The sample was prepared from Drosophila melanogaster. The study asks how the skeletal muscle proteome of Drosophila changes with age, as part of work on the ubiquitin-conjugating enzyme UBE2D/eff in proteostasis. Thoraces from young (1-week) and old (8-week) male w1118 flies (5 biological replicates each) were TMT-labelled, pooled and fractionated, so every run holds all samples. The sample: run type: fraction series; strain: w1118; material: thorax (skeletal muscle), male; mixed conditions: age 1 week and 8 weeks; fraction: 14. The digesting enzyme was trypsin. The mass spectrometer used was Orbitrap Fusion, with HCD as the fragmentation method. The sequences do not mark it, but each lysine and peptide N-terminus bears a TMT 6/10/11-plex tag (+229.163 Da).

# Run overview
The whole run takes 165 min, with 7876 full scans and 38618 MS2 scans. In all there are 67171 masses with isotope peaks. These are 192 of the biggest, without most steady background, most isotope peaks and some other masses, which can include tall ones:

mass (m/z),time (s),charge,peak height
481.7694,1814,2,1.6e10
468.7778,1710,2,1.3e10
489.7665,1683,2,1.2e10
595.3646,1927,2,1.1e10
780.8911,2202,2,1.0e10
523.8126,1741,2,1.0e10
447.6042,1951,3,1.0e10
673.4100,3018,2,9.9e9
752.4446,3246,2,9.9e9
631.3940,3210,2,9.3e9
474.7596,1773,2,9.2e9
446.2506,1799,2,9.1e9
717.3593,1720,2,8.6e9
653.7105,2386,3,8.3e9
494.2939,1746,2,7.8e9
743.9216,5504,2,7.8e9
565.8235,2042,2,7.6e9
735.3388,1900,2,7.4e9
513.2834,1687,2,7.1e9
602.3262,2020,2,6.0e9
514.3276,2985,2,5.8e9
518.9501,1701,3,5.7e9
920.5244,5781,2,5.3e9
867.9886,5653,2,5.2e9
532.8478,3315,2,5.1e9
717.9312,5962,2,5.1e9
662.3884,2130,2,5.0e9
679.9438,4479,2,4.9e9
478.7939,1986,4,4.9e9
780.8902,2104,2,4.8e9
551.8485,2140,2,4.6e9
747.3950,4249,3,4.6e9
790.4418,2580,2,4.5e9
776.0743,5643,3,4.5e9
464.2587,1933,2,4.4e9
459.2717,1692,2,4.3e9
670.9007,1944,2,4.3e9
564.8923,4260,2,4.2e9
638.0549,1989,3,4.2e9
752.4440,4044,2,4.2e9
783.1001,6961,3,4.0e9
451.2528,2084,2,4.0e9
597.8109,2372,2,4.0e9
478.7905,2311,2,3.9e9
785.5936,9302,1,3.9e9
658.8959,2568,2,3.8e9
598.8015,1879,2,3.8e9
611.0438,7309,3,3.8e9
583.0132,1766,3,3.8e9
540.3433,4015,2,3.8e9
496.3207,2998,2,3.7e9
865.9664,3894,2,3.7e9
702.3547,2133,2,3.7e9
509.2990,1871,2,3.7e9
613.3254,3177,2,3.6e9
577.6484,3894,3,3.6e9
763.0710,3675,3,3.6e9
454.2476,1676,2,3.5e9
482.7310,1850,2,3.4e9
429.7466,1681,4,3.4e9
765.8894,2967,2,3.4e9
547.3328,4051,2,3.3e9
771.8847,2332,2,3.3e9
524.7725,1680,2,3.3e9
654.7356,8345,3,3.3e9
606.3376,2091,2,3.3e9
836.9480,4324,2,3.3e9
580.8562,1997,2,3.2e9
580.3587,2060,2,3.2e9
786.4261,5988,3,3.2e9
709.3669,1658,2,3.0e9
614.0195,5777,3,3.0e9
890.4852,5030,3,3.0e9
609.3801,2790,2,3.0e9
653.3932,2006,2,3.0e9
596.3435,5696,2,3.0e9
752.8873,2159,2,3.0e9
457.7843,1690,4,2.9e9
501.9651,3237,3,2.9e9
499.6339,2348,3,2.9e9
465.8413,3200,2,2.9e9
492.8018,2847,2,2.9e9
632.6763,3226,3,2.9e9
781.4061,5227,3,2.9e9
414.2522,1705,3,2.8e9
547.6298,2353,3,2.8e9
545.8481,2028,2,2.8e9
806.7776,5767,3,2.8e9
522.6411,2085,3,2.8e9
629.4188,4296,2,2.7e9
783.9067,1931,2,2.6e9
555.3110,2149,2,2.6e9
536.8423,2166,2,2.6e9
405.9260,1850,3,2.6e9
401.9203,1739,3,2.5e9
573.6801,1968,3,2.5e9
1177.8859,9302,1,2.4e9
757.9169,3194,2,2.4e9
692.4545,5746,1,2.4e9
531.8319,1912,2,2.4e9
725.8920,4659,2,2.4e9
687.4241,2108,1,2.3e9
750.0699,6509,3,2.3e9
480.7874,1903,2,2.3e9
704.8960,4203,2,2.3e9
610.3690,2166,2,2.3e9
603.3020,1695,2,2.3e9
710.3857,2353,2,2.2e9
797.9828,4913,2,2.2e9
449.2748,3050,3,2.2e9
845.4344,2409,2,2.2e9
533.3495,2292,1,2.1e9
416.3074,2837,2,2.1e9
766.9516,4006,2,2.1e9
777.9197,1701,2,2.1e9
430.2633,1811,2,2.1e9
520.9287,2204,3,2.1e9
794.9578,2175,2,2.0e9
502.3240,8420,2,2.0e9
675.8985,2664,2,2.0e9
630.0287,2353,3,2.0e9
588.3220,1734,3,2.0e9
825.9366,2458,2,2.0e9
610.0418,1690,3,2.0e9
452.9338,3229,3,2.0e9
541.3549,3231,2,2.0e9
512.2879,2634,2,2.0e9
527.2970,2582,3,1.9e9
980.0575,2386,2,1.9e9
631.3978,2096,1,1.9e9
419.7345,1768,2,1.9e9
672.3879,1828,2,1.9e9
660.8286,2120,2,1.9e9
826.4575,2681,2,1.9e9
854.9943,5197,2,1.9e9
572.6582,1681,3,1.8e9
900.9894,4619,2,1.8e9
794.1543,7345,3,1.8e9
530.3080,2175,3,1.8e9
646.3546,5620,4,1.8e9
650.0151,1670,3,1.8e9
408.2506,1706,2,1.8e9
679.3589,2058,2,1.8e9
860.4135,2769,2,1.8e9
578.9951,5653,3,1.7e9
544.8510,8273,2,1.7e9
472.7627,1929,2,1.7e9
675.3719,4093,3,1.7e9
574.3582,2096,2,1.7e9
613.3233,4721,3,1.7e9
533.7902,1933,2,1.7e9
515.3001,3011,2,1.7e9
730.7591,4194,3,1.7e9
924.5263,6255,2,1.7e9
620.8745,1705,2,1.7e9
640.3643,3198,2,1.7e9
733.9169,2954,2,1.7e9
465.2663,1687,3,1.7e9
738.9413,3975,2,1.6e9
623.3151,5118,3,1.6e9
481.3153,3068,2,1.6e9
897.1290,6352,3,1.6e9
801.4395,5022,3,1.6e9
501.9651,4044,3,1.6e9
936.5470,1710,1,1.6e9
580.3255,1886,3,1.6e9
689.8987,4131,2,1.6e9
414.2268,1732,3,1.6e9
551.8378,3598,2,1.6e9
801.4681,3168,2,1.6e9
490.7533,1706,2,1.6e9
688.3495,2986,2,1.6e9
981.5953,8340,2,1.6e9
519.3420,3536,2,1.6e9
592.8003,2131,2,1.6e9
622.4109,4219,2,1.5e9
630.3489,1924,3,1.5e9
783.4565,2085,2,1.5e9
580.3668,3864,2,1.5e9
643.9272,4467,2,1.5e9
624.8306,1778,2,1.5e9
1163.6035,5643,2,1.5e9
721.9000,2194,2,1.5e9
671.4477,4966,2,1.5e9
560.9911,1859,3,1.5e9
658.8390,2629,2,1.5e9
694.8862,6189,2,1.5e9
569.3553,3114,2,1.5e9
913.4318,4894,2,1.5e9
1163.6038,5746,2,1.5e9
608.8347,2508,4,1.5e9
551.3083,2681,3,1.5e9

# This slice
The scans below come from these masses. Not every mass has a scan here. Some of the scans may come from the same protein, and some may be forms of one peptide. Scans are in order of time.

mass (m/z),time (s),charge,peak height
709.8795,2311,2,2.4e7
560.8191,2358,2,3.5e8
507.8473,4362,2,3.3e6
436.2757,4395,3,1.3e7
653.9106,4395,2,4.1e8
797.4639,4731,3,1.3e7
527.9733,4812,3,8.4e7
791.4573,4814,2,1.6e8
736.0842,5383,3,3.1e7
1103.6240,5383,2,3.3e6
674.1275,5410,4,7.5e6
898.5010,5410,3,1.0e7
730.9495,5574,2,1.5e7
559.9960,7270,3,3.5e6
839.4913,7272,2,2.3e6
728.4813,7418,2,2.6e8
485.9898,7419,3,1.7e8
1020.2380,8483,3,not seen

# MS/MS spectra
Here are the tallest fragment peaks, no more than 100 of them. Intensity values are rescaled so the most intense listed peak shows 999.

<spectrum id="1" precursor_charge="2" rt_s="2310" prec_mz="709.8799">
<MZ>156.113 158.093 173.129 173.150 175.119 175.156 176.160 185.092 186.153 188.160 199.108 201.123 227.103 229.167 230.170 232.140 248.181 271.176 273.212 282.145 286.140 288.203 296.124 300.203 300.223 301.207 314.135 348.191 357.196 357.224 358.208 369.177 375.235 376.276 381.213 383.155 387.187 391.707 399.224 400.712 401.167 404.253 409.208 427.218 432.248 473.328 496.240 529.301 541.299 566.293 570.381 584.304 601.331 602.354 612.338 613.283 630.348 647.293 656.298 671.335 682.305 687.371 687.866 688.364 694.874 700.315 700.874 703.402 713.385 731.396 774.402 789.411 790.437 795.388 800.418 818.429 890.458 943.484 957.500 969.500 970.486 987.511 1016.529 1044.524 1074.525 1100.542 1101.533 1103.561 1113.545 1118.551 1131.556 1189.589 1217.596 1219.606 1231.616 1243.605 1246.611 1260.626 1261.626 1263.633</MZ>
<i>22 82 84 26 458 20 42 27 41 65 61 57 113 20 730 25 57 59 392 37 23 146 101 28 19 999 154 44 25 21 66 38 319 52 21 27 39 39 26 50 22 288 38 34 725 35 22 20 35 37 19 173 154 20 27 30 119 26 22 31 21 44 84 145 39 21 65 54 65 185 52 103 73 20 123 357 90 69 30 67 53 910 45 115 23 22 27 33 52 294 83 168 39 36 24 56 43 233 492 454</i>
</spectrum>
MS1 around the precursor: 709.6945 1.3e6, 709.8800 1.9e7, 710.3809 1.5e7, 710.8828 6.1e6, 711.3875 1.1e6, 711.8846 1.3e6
Interpreted peaks:
y1+ 175.12
y2+ 288.20
y3+ 375.24
y5+ 601.33
y6+ 688.36
y7+ 789.41
y8+ 890.46
y9+ 987.51
y10+ 1118.55
b1+ 301.21
b2+ 432.25
b3+ 529.30
b4+ 630.35
b5+ 731.40
b6+ 818.43
b8+ 1044.52
b9+ 1131.56
y1-NH3+ 158.09
y2-NH3+ 271.18
y3-H2O+ 357.22
y3-NH3+ 358.21
y5-NH3+ 584.30
y6-NH3+ 671.34
y9-H2O+ 969.50
y9-NH3+ 970.49
y10-H2O+ 1100.54
y10-NH3+ 1101.53
b4-H2O+ 612.34
b5-H2O+ 713.39
b6-H2O+ 800.42
b9-H2O+ 1113.55
a1+ 273.21
a2+ 404.25
a4+ 602.35
a5+ 703.40
a6+ 790.44
a8+ 1016.53
a9+ 1103.56
precursor-H2O++ 700.87
int SI-CO 173.13
int SP 185.09
int PT 199.11
int SI 201.12
int PE 227.10
int TSP 286.14
int SPE-H2O 296.12
int SPE 314.14
int PTTS 387.19
int SPES 401.17
int PESI 427.22
int PTTSPE 613.28
cleaved tag 230.17
Best candidate: AMPTTSPESIR (near certain, 99%)
From: Nuclear fallout, isoform J (nuf, M9ND89)

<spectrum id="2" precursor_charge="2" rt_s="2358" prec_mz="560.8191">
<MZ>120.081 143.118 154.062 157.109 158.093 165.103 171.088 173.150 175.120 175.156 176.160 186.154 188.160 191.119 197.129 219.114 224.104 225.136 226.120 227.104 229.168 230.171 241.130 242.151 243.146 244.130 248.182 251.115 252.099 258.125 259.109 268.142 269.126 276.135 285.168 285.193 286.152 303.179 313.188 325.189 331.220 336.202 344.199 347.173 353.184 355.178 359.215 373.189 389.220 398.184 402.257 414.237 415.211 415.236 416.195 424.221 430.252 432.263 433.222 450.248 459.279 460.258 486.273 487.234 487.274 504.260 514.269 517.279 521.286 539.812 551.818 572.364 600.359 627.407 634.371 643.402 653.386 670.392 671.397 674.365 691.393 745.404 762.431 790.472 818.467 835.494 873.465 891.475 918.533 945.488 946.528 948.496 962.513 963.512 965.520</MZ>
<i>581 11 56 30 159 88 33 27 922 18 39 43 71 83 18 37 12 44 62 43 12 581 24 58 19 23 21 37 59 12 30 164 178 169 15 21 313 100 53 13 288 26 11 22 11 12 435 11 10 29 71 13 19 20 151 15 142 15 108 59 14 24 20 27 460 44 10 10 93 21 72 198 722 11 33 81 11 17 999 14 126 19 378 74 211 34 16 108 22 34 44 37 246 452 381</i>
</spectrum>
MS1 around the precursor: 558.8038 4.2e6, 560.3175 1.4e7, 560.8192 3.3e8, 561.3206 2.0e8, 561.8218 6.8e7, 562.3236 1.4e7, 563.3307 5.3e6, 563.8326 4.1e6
Interpreted peaks:
y1+ 175.12
y2+ 303.18
y3+ 450.25
y4+ 521.29
y5+ 634.37
y6+ 691.39
y7+ 762.43
b1+ 359.22
b2+ 430.25
b3+ 487.27
b4+ 600.36
b5+ 671.40
b6+ 818.47
b7+ 946.53
y1-H2O+ 157.11
y1-NH3+ 158.09
y2-H2O+ 285.17
y2-NH3+ 286.15
y3-NH3+ 433.22
y4-NH3+ 504.26
y6-NH3+ 674.37
y7-NH3+ 745.40
b5-H2O+ 653.39
a1+ 331.22
a2+ 402.26
a3+ 459.28
a4+ 572.36
a5+ 643.40
a6+ 790.47
a7+ 918.53
precursor-H2O++ 551.82
int AF-CO 191.12
int AF 219.11
int AGL 242.15
int FQ 276.14
int AGLA 313.19
int AFQ 347.17
int GLAF 389.22
int LAFQ 460.26
imm(F) 120.08
cleaved tag 230.17
Best candidate: EAGLAFQR (near certain, 99%)
From: Menage a trois, isoform A (metro, A1Z8G0)

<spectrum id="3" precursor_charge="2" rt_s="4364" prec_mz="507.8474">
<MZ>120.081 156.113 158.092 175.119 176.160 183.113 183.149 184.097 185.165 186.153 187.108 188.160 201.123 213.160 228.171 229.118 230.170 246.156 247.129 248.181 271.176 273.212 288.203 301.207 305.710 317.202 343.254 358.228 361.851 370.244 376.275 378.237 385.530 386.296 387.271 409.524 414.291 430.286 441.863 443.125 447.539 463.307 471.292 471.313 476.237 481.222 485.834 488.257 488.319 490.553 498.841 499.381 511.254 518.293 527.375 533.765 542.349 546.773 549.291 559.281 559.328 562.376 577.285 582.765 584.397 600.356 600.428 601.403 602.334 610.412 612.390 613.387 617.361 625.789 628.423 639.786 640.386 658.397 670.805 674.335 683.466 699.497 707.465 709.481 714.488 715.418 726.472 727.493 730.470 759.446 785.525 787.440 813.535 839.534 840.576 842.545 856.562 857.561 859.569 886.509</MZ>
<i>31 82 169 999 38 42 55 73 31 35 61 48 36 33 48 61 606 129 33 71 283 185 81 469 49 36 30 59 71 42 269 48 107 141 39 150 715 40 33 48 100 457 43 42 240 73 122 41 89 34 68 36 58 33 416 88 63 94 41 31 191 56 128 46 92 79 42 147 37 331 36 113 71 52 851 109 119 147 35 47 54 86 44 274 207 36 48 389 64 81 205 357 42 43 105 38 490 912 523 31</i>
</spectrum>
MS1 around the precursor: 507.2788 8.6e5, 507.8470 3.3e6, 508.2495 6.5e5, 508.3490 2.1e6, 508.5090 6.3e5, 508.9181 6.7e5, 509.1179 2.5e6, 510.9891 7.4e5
Interpreted peaks:
y1+ 175.12
y2+ 288.20
y3+ 387.27
y4+ 488.32
y5+ 601.40
y6+ 714.49
b1+ 301.21
b2+ 414.29
b3+ 527.38
b4+ 628.42
b5+ 727.49
b6+ 840.58
y1-NH3+ 158.09
y2-NH3+ 271.18
y3-NH3+ 370.24
y4-NH3+ 471.29
b4-H2O+ 610.41
b5-H2O+ 709.48
a1+ 273.21
a2+ 386.30
a3+ 499.38
a4+ 600.43
a5+ 699.50
precursor-H2O++ 498.84
int TV-H2O 183.11
int VL-CO 185.17
int TV 201.12
int VL 213.16
cleaved tag 230.17
Best candidate: AIITVLR (near certain, 99%)
From: Cadherin-87A (Cad87A, Q9VGG5)

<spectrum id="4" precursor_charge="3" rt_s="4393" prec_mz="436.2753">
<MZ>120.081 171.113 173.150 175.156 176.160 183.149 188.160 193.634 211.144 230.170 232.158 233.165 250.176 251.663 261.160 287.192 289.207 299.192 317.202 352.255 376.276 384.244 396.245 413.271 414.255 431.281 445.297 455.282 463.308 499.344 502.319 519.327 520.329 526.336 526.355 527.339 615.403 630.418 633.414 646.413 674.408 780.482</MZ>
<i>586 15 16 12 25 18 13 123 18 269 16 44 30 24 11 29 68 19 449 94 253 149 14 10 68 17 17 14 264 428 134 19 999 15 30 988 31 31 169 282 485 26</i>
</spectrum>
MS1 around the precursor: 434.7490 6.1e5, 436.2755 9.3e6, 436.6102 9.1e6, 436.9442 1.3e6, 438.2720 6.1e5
Interpreted peaks:
y1+ 376.28
y2+ 463.31
y2++ 232.16
y3+ 520.33
y4+ 633.41
y5+ 780.48
b1+ 317.20
b2+ 414.26
b3+ 527.34
b4+ 674.41
y2-H2O+ 445.30
y3-H2O+ 502.32
y3-H2O++ 251.66
y4-H2O+ 615.40
b2-H2O+ 396.25
a1+ 289.21
a3+ 499.34
a4+ 646.41
int LG 171.11
int PI-CO 183.15
int PI 211.14
int IF-CO 233.17
int IF 261.16
imm(F) 120.08
cleaved tag 230.17
Best candidate: SPIFLGSK (near certain, 99%)
From: Fructose-1,6-bisphosphatase isozyme 2 (Fbp, A0A0U1RVK6)

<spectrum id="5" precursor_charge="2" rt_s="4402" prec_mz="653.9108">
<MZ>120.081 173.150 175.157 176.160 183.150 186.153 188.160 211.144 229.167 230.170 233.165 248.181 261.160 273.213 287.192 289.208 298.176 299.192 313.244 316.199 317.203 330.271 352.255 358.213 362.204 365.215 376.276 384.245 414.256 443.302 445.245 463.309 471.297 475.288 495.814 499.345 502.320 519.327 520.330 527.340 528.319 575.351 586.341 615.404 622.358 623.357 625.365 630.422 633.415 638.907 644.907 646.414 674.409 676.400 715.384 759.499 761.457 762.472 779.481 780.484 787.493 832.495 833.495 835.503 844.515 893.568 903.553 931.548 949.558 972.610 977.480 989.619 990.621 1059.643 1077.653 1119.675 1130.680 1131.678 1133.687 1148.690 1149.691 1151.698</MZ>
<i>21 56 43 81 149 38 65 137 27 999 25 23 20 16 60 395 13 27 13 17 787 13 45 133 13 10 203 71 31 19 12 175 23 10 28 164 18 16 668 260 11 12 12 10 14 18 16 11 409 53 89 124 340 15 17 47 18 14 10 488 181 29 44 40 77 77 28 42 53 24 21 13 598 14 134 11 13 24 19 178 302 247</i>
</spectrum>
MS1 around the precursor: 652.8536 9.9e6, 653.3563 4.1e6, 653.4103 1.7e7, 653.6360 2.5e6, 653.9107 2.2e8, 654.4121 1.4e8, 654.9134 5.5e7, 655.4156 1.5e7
Same neutral mass as scan 4, at another charge and at about the same time. The peaks in common include scan 4's b2+, b3+, b4+, y1+, y2+, y3+, y4+ and y5+.
Interpreted peaks:
y1+ 376.28
y2+ 463.31
y3+ 520.33
y4+ 633.42
y5+ 780.48
y6+ 893.57
y7+ 990.62
y7++ 495.81
b1+ 317.20
b2+ 414.26
b3+ 527.34
b4+ 674.41
b5+ 787.49
b6+ 844.52
b7+ 931.55
y3-H2O+ 502.32
y4-H2O+ 615.40
y5-H2O+ 762.47
y7-H2O+ 972.61
a1+ 289.21
a3+ 499.35
a4+ 646.41
a5+ 759.50
a7+ 903.55
precursor-H2O++ 644.91
int PI-CO 183.15
int PI 211.14
int IF-CO 233.17
int IF 261.16
int PIF 358.21
int PIFL 471.30
int PIFLG 528.32
imm(F) 120.08
cleaved tag 230.17
Best candidate: SPIFLGSK (near certain, 99%)
From: Fructose-1,6-bisphosphatase isozyme 2 (Fbp, A0A0U1RVK6)

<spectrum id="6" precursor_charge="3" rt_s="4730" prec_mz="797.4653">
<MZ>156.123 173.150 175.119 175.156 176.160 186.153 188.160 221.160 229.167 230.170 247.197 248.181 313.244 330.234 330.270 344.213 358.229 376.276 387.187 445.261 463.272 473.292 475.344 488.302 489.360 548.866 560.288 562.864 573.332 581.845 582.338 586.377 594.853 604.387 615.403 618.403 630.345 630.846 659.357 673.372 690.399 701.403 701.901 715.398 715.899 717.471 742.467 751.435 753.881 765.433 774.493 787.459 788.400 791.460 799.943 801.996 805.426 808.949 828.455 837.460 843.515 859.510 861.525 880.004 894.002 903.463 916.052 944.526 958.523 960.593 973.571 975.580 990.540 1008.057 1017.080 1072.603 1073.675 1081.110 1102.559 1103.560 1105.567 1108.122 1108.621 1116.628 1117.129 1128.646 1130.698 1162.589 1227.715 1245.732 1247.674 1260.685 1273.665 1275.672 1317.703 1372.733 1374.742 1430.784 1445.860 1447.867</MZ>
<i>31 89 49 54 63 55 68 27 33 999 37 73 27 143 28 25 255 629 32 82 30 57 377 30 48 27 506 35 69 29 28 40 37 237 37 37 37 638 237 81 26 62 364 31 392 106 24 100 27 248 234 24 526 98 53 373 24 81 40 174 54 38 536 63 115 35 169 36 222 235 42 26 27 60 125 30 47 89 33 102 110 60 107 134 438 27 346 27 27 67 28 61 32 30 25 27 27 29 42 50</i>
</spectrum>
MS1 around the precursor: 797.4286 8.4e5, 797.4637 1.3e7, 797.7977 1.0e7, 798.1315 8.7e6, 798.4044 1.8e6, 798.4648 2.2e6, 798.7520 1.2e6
Interpreted peaks:
y1+ 376.28
y2+ 475.34
y3+ 604.39
y4+ 717.47
y5+ 774.49
y6+ 861.53
y7+ 960.59
y8+ 1073.68
y9+ 1130.70
y10+ 1245.73
y11++ 802.00
y12++ 859.51
y13++ 916.05
y14++ 973.57
y15++ 1017.08
b1+ 358.23
b2+ 445.26
b3+ 560.29
b4+ 673.37
b5+ 788.40
b6++ 573.33
b7+ 1260.69
b7++ 630.85
b8+ 1317.70
b8++ 659.36
b9+ 1430.78
b9++ 715.90
b10++ 765.43
b11++ 808.95
b12++ 837.46
b13++ 894.00
b14++ 958.52
b15++ 1008.06
y3-H2O+ 586.38
y6-H2O+ 843.52
y10-H2O+ 1227.72
b11-H2O++ 799.94
b12-H2O++ 828.46
a1+ 330.23
precursor-H2O+++ 791.46
int SGLE 387.19
int DK 473.29
int DLDK 701.40
cleaved tag 230.17
Best candidate: QSDLDKDGLVSGLEVK (near certain, 99%)
From: Epidermal growth factor receptor pathway substrate clone 15, isoform A (Eps-15, Q9W111)

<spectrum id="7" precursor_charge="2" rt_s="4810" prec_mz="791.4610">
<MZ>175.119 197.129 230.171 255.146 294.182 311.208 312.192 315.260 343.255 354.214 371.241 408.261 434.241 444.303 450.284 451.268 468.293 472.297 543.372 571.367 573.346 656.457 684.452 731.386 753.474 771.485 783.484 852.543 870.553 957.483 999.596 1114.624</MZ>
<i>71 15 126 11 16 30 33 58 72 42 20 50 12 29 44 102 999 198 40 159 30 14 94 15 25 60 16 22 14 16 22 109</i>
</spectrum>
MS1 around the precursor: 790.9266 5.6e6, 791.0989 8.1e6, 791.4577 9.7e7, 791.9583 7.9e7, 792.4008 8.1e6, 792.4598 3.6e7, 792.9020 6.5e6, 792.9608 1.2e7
Interpreted peaks:
y1+ 175.12
y3+ 371.24
y4+ 468.29
b1+ 343.26
b2+ 472.30
b3+ 571.37
b4+ 684.45
b5+ 771.49
b6+ 870.55
b7+ 999.60
b8+ 1114.62
y3-NH3+ 354.21
y4-H2O+ 450.28
y4-NH3+ 451.27
b5-H2O+ 753.47
b6-H2O+ 852.54
a1+ 315.26
a2+ 444.30
a3+ 543.37
a4+ 656.46
int PV 197.13
int PPV 294.18
cleaved tag 230.17
Best candidate: IEVISVEDPPVR (very likely, 90%)
From: Electron transfer flavoprotein subunit beta (Etfb, Q8MR58)

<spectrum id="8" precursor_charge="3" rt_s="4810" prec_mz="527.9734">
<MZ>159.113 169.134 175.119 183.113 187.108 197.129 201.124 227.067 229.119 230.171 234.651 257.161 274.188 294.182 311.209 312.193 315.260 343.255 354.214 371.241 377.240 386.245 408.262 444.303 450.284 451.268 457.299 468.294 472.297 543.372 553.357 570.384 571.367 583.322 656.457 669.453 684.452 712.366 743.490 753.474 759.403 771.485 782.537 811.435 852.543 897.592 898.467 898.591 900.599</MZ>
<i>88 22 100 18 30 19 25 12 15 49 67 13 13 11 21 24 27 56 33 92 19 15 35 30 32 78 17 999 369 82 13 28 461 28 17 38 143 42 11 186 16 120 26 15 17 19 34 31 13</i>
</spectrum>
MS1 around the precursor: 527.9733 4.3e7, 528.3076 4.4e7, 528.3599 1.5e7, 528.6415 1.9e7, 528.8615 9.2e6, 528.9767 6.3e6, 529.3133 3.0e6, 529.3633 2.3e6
The same neutral mass as scan 7, in a different charge state and at about the same time. Recurring here: scan 7's b1+, b2+, b3+, b4+, b5+, y1+, y3+ and y4+.
Interpreted peaks:
y1+ 175.12
y2+ 274.19
y3+ 371.24
y4+ 468.29
y4++ 234.65
y5+ 583.32
y6+ 712.37
y7+ 811.44
y8+ 898.47
b1+ 343.26
b2+ 472.30
b3+ 571.37
b4+ 684.45
b5+ 771.49
y2-NH3+ 257.16
y3-NH3+ 354.21
y4-H2O+ 450.28
y4-NH3+ 451.27
b3-H2O+ 553.36
b5-H2O+ 753.47
b6-H2O+ 852.54
a1+ 315.26
a2+ 444.30
a3+ 543.37
a4+ 656.46
a5+ 743.49
int SV-CO 159.11
int PV-CO 169.13
int IS-H2O 183.11
int SV 187.11
int PV 197.13
int IS 201.12
int EV 229.12
int PPV 294.18
cleaved tag 230.17
Best candidate: IEVISVEDPPVR (near certain, 99%)
From: Electron transfer flavoprotein subunit beta (Etfb, Q8MR58)

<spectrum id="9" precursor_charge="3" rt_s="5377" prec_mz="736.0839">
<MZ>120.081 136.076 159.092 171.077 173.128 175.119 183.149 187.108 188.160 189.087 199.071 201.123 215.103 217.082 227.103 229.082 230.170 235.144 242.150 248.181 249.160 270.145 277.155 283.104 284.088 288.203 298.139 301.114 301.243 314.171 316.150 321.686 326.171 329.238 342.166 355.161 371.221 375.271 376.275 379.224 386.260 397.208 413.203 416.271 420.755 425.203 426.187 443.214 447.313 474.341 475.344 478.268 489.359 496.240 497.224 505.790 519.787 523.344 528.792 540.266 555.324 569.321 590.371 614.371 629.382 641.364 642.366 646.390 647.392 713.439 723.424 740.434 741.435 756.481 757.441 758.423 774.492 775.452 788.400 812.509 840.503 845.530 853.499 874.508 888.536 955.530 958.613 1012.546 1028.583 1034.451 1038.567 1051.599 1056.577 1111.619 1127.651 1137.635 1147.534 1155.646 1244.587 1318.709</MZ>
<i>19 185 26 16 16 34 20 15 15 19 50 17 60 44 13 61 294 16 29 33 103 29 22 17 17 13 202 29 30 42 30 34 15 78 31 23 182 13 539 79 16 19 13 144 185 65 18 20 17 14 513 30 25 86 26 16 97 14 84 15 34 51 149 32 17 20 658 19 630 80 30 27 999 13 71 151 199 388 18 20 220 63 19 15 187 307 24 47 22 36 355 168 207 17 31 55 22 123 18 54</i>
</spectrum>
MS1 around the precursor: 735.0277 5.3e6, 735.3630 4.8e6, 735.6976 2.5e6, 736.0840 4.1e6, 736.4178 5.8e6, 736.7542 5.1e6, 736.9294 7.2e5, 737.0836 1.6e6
Interpreted peaks:
y1+ 376.28
y2+ 475.34
y3+ 590.37
y4+ 647.39
y5+ 775.45
y6+ 888.54
y7+ 1051.60
b1+ 329.24
b2+ 416.27
b4+ 642.37
b5+ 741.44
b6+ 840.50
b7+ 955.53
b8+ 1056.58
b9+ 1155.65
b10+ 1318.71
y4-H2O+ 629.38
y5-H2O+ 757.44
y5-NH3+ 758.42
y5-H2O++ 379.22
b5-H2O+ 723.42
b8-H2O+ 1038.57
b9-H2O+ 1137.64
a1+ 301.24
a4+ 614.37
a5+ 713.44
a6+ 812.51
a8+ 1028.58
a9+ 1127.65
int TV-CO 173.13
int VD-CO 187.11
int DT-CO 189.09
int DT-H2O 199.07
int TV 201.12
int VD 215.10
int DT 217.08
int PE 227.10
int IQ 242.15
int YI-CO 249.16
int YI 277.16
int VDT-H2O 298.14
int QGD 301.11
int VVD 314.17
int VDT 316.15
int PEV 326.17
int SPEV 413.20
int EVVD 443.21
int PEVVD 540.27
imm(Y) 136.08
cleaved tag 230.17
Best candidate: VSPEVVDTVYIQGDVK (near certain, 99%)
From: Galectin (galectin, Q9VPI6)

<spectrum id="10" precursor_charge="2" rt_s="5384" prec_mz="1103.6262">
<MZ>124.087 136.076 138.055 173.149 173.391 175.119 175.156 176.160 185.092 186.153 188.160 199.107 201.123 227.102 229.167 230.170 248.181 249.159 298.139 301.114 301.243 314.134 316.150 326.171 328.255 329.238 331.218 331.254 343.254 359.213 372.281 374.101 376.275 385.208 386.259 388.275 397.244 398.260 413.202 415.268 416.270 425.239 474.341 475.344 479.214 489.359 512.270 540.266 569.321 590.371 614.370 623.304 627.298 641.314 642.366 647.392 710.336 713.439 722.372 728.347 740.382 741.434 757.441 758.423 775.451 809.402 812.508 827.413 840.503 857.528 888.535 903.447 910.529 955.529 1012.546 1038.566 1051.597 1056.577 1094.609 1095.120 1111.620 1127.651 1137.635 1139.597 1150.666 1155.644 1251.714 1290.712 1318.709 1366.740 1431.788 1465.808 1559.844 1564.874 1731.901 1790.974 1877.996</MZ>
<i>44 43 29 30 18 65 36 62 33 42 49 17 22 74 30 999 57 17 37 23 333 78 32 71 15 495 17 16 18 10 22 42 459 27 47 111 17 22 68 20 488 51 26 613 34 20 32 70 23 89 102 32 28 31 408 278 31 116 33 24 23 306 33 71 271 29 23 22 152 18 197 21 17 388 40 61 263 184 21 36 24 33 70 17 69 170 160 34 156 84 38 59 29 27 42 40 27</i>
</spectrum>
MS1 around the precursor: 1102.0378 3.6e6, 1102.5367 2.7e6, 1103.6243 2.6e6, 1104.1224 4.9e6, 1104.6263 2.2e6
The same neutral mass as scan 9, in a different charge state and at about the same time. Recurring here: that scan's b10+, y1+, y2+, y3+, y4+, y5+, y6+ and y7+.
Interpreted peaks:
y1+ 376.28
y2+ 475.34
y3+ 590.37
y4+ 647.39
y5+ 775.45
y6+ 888.54
y7+ 1051.60
y8+ 1150.67
y9+ 1251.71
y10+ 1366.74
y11+ 1465.81
y12+ 1564.87
y14+ 1790.97
y15+ 1878.00
b1+ 329.24
b2+ 416.27
b4+ 642.37
b5+ 741.43
b6+ 840.50
b7+ 955.53
b8+ 1056.58
b9+ 1155.64
b10+ 1318.71
b11+ 1431.79
b12+ 1559.84
b14+ 1731.90
y5-H2O+ 757.44
y5-NH3+ 758.42
b2-H2O+ 398.26
b8-H2O+ 1038.57
b9-H2O+ 1137.64
a1+ 301.24
a2+ 388.28
a4+ 614.37
a5+ 713.44
a6+ 812.51
a9+ 1127.65
a10+ 1290.71
precursor-H2O++ 1094.61
int SP 185.09
int PE-CO 199.11
int TV 201.12
int PE 227.10
int VDT-H2O 298.14
int QGD 301.11
int SPE 314.13
int VDT 316.15
int PEV 326.17
int SPEV 413.20
int PEVV 425.24
int DTVY 479.21
int PEVVD 540.27
int PEVVDT 641.31
imm(Y) 136.08
cleaved tag 230.17
precursor-H2O++ isotope 1095.12
Best candidate: VSPEVVDTVYIQGDVK (near certain, 99%)
From: Galectin (galectin, Q9VPI6)

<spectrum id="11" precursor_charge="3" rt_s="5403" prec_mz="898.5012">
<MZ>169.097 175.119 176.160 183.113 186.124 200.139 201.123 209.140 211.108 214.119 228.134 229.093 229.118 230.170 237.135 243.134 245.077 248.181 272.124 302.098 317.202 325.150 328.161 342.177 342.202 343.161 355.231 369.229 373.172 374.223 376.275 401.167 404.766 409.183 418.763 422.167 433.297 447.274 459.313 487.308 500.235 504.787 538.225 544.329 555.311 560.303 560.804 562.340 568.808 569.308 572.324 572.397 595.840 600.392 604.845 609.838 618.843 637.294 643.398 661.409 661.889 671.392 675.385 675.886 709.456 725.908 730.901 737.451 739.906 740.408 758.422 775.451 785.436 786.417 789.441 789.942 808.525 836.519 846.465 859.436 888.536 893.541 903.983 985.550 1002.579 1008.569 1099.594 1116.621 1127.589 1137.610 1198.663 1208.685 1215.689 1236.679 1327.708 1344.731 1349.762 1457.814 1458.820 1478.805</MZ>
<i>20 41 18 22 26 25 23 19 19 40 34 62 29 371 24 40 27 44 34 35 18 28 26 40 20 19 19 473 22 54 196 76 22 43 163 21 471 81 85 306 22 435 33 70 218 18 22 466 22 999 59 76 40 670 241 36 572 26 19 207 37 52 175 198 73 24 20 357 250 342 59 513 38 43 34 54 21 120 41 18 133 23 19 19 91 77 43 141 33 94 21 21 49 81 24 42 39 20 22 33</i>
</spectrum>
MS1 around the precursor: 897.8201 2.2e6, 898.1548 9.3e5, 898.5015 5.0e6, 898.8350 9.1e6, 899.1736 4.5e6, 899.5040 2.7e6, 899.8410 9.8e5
Interpreted peaks:
y1+ 376.28
y2+ 433.30
y3+ 562.34
y4+ 661.41
y5+ 775.45
y6+ 888.54
y7+ 1002.58
y8+ 1116.62
y9+ 1215.69
y10+ 1344.73
y11+ 1457.81
b1+ 317.20
b2+ 374.22
b3+ 487.31
b4+ 600.39
b5+ 737.45
b5++ 369.23
b6+ 836.52
b6++ 418.76
b7+ 893.54
b7++ 447.27
b8+ 1008.57
b8++ 504.79
b9+ 1137.61
b9++ 569.31
b10+ 1236.68
b10++ 618.84
b11+ 1349.76
b11++ 675.39
b12+ 1478.81
b12++ 739.91
b13++ 789.44
b14++ 846.47
y3-H2O+ 544.33
y4-H2O+ 643.40
y5-NH3+ 758.42
y7-NH3+ 985.55
y8-NH3+ 1099.59
y9-NH3+ 1198.66
y10-NH3+ 1327.71
b9-H2O++ 560.30
b10-H2O++ 609.84
b12-H2O++ 730.90
a3+ 459.31
a4+ 572.40
a5+ 709.46
a6+ 808.53
a10+ 1208.69
int VN-CO 186.12
int NI-CO 200.14
int EV-CO 201.12
int HV-CO 209.14
int EV-H2O 211.11
int VN 214.12
int NI 228.13
int NN 229.09
int EV 229.12
int HV 237.14
int IE 243.13
int DE 245.08
int VGD 272.12
int GDE 302.10
int EVN-H2O 325.15
int VNN 328.16
int NNI 342.18
int EVI 342.20
int EVN 343.16
int VGDE 401.17
int HVGD 409.18
cleaved tag 230.17
b9-H2O++ isotope 560.80
b11++ isotope 675.89
b12++ isotope 740.41
b13++ isotope 789.94
y11+ isotope 1458.82
Best candidate: SGLIHVGDEVIEVNNINVEGK (near certain, 99%)
From: Menage a trois, isoform A (metro, A1Z8G0)

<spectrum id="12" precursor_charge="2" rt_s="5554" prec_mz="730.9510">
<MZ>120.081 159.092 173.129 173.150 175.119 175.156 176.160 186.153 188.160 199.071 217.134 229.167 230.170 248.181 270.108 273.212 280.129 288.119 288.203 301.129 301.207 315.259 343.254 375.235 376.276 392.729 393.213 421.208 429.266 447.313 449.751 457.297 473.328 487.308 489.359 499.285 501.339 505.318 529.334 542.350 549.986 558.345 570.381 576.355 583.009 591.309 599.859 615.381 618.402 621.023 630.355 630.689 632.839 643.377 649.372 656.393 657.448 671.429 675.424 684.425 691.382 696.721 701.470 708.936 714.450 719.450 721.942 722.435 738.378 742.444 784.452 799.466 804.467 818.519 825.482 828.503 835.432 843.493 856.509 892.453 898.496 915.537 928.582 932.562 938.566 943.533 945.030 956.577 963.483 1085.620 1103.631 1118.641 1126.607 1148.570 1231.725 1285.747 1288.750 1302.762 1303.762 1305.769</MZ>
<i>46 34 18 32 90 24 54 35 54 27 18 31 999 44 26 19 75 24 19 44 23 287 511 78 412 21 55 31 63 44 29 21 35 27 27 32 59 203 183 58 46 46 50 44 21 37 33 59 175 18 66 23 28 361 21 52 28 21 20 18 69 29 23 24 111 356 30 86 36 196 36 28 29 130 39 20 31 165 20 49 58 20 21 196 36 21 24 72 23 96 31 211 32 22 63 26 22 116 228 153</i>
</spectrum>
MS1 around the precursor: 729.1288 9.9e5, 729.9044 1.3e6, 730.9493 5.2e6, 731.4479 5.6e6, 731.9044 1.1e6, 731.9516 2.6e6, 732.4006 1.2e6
Interpreted peaks:
y1+ 376.28
y2+ 505.32
y3+ 618.40
y4+ 719.45
y5+ 818.52
y6+ 932.56
y7+ 1118.64
b1+ 343.25
b2+ 529.33
b3+ 643.38
b4+ 742.44
b5+ 843.49
b6+ 956.58
b7+ 1085.62
y2-H2O+ 487.31
y6-NH3+ 915.54
b5-H2O+ 825.48
b6-H2O+ 938.57
a1+ 315.26
a2+ 501.34
a3+ 615.38
a4+ 714.45
a6+ 928.58
precursor-H2O++ 721.94
precursor-NH3++ 722.44
int WN 301.13
imm(W) 159.09
cleaved tag 230.17
Best candidate: LWNVTLEK (near certain, 99%)
From: Galectin (galectin, Q9VPI6)

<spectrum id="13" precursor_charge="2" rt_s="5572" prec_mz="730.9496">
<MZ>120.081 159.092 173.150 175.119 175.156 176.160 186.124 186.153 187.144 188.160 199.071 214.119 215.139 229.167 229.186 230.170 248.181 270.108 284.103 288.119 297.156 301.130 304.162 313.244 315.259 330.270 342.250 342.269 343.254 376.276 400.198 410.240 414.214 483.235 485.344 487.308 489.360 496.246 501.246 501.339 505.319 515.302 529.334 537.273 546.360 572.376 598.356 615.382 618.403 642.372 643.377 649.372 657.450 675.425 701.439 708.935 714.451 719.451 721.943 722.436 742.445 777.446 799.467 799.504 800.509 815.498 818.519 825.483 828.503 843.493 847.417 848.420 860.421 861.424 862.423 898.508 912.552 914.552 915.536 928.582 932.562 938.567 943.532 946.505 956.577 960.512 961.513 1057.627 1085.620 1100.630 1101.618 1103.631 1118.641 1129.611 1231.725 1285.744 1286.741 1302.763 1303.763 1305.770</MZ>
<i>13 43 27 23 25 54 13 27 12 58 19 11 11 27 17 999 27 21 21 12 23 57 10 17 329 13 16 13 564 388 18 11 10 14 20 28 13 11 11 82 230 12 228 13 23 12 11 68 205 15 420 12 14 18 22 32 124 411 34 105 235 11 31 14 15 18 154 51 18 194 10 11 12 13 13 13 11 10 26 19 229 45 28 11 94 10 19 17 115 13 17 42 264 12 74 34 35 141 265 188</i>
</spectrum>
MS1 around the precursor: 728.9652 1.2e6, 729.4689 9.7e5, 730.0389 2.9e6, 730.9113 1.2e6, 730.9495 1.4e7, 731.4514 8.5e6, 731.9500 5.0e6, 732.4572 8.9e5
Same precursor as scan 12 and at about the same time. Recurring here: scan 12's b7+, y1+, y2+, y3+, y4+, y5+, y6+ and y7+.
Interpreted peaks:
y1+ 376.28
y2+ 505.32
y3+ 618.40
y4+ 719.45
y5+ 818.52
y6+ 932.56
y7+ 1118.64
b1+ 343.25
b2+ 529.33
b3+ 643.38
b4+ 742.45
b5+ 843.49
b6+ 956.58
b7+ 1085.62
y2-H2O+ 487.31
y4-H2O+ 701.44
y5-H2O+ 800.51
y6-H2O+ 914.55
y6-NH3+ 915.54
y7-H2O+ 1100.63
y7-NH3+ 1101.62
b5-H2O+ 825.48
b6-H2O+ 938.57
a1+ 315.26
a2+ 501.34
a3+ 615.38
a4+ 714.45
a5+ 815.50
a6+ 928.58
a7+ 1057.63
precursor-H2O++ 721.94
precursor-NH3++ 722.44
int NV-CO 186.12
int TL-CO 187.14
int NV 214.12
int TL 215.14
int WN 301.13
int WNV 400.20
int WNVT 501.25
imm(W) 159.09
cleaved tag 230.17
Best candidate: LWNVTLEK (near certain, 99%)
From: Galectin (galectin, Q9VPI6)

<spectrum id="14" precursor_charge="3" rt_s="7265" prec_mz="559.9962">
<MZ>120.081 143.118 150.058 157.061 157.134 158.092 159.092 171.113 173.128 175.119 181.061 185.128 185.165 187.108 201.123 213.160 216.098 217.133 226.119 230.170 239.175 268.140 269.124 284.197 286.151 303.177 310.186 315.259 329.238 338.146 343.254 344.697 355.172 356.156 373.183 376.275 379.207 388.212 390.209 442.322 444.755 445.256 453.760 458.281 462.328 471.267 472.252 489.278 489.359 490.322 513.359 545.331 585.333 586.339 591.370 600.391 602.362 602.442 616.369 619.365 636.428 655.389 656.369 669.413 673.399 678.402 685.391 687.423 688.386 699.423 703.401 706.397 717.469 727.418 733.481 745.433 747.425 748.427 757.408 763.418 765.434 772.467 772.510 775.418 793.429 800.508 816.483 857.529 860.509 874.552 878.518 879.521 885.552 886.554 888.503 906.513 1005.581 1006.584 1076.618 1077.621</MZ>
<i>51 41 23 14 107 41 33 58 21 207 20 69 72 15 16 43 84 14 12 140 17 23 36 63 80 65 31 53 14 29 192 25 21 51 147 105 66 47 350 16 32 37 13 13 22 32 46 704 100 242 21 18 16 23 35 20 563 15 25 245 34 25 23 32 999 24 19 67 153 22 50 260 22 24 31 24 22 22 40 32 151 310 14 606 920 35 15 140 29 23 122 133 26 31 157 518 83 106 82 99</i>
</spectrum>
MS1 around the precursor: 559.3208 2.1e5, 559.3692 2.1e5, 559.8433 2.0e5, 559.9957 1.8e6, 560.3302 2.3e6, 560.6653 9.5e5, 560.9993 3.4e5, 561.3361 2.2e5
Interpreted peaks:
y1+ 175.12
y2+ 303.18
y3+ 390.21
y4+ 489.28
y5+ 602.36
y6+ 673.40
y7+ 772.47
y8+ 885.55
b1+ 343.25
b2+ 490.32
b3+ 619.37
b4+ 706.40
b5+ 793.43
b6+ 906.51
b7+ 1005.58
b8+ 1076.62
y1-NH3+ 158.09
y2-NH3+ 286.15
y3-NH3+ 373.18
y4-H2O+ 471.27
y4-NH3+ 472.25
y5-NH3+ 585.33
y6-H2O+ 655.39
y6-NH3+ 656.37
b4-H2O+ 688.39
b5-H2O+ 775.42
b6-H2O+ 888.50
a1+ 315.26
a2+ 462.33
a3+ 591.37
a4+ 678.40
a5+ 765.43
a6+ 878.52
int VA-CO 143.12
int AI-CO 157.13
int VA 171.11
int SL-CO 173.13
int AI 185.13
int LV-CO 185.17
int VS 187.11
int SL 201.12
int LV 213.16
int SQ 216.10
int LVA 284.20
imm(F) 120.08
cleaved tag 230.17
a6+ isotope 879.52
b8+ isotope 1077.62
Best candidate: LFESSLVAIVSQR (near certain, 99%)
From: Autophagy-related 18a, isoform E (Atg18a, M9PER1)

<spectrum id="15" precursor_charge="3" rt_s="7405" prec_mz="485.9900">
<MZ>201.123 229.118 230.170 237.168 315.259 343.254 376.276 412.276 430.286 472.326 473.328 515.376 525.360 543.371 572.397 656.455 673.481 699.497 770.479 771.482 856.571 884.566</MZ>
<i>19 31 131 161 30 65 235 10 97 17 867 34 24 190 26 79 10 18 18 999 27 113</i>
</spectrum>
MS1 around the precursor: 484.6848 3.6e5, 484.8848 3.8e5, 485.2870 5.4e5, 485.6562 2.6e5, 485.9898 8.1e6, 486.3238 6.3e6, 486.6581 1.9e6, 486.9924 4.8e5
Interpreted peaks:
y1+ 376.28
y2+ 473.33
y2++ 237.17
y3+ 572.40
b1+ 343.25
b2+ 430.29
b3+ 543.37
b4+ 656.46
b5+ 771.48
b6+ 884.57
b2-H2O+ 412.28
b3-H2O+ 525.36
a1+ 315.26
a3+ 515.38
a6+ 856.57
int SI 201.12
int LD 229.12
cleaved tag 230.17
Best candidate: ISILDIVPK (near certain, 99%)
From: Fructose-1,6-bisphosphatase isozyme 2 (Fbp, A0A0U1RVK6)

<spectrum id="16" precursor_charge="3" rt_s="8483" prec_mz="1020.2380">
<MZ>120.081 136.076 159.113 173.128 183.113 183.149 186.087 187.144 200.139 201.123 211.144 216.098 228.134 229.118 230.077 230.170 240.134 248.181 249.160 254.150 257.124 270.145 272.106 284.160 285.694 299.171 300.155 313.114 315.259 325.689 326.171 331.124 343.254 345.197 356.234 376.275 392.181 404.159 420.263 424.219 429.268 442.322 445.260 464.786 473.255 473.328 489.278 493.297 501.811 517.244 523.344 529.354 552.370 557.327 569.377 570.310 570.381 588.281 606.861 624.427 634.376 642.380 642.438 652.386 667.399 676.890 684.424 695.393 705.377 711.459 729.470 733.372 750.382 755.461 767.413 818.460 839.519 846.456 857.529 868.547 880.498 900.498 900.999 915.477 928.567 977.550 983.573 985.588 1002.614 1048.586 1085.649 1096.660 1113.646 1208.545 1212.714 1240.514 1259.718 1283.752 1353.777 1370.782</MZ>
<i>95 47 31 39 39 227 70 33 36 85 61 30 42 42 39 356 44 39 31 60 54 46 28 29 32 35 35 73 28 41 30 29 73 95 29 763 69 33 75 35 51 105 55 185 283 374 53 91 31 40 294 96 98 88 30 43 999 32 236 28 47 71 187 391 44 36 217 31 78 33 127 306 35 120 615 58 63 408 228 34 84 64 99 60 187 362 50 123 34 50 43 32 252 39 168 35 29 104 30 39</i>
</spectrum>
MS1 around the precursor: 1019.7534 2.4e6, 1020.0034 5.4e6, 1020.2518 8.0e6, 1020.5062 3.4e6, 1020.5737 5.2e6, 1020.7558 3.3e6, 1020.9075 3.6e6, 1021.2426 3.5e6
Interpreted peaks:
y1+ 376.28
y2+ 473.33
y3+ 570.38
y3++ 285.69
y4+ 684.42
y5+ 755.46
y6+ 868.55
y7+ 983.57
y8+ 1096.66
y9+ 1259.72
b1+ 343.25
b2+ 442.32
b3+ 529.35
b4+ 642.44
b5+ 729.47
b6+ 857.53
b7+ 928.57
b8+ 985.59
b9+ 1113.65
b10+ 1212.71
b11+ 1283.75
b12+ 1370.78
y3-H2O+ 552.37
y4-NH3+ 667.40
b4-H2O+ 624.43
b5-H2O+ 711.46
b6-H2O+ 839.52
a1+ 315.26
a9+ 1085.65
int SL-CO 173.13
int SL-H2O 183.11
int GQ 186.09
int QV-CO 200.14
int SL 201.12
int SQ 216.10
int QV 228.13
int LD 229.12
int QAG 257.12
int QVA 299.17
int DIA 300.16
int YLD 392.18
int SMAN 404.16
imm(Y) 136.08
cleaved tag 230.17
Best candidate: LVSLSQAGQVASMANIYLDIANPPK (near certain, 99%)
From: Epidermal growth factor receptor pathway substrate clone 15, isoform A (Eps-15, Q9W111)

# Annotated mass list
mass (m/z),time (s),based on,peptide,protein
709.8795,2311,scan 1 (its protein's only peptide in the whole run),AMPTTSPESIR,nuf (rests on one peptide)
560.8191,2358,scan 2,EAGLAFQR,metro
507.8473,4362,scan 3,AIITVLR,Cad87A
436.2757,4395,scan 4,SPIFLGSK,Fbp
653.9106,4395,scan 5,SPIFLGSK,Fbp
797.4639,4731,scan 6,QSDLDKDGLVSGLEVK,Eps-15
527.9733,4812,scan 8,IEVISVEDPPVR,Etfb
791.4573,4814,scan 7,IEVISVEDPPVR,Etfb
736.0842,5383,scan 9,VSPEVVDTVYIQGDVK,galectin
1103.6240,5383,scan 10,VSPEVVDTVYIQGDVK,galectin
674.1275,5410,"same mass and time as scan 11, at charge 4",SGLIHVGDEVIEVNNINVEGK,metro
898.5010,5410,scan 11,SGLIHVGDEVIEVNNINVEGK,metro
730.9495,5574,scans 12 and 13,LWNVTLEK,galectin
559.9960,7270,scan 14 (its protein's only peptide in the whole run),LFESSLVAIVSQR,Atg18a (rests on one peptide)
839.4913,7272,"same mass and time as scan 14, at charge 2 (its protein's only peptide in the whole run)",LFESSLVAIVSQR,Atg18a (rests on one peptide)
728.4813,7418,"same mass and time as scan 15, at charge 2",ISILDIVPK,Fbp
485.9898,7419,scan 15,ISILDIVPK,Fbp
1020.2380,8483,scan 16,LVSLSQAGQVASMANIYLDIANPPK,Eps-15

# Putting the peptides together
- Scans 2 and 11: 2 peptides of Menage a trois, isoform A (metro, A1Z8G0). These scans cover residues 188-208 and 262-269 of its 595 residues.
- Scans 4, 5 and 15: 2 peptides of Fructose-1,6-bisphosphatase isozyme 2 (Fbp, A0A0U1RVK6). These scans cover residues 311-319 and 325-332 of its 343 residues.
- Scans 6 and 16: 2 peptides of Epidermal growth factor receptor pathway substrate clone 15, isoform A (Eps-15, Q9W111). These scans cover residues 76-100 and 324-339 of its 1253 residues.
- Scans 9, 10, 12 and 13: 2 peptides of Galectin (galectin, Q9VPI6). These scans cover residues 460-483 of its 503 residues.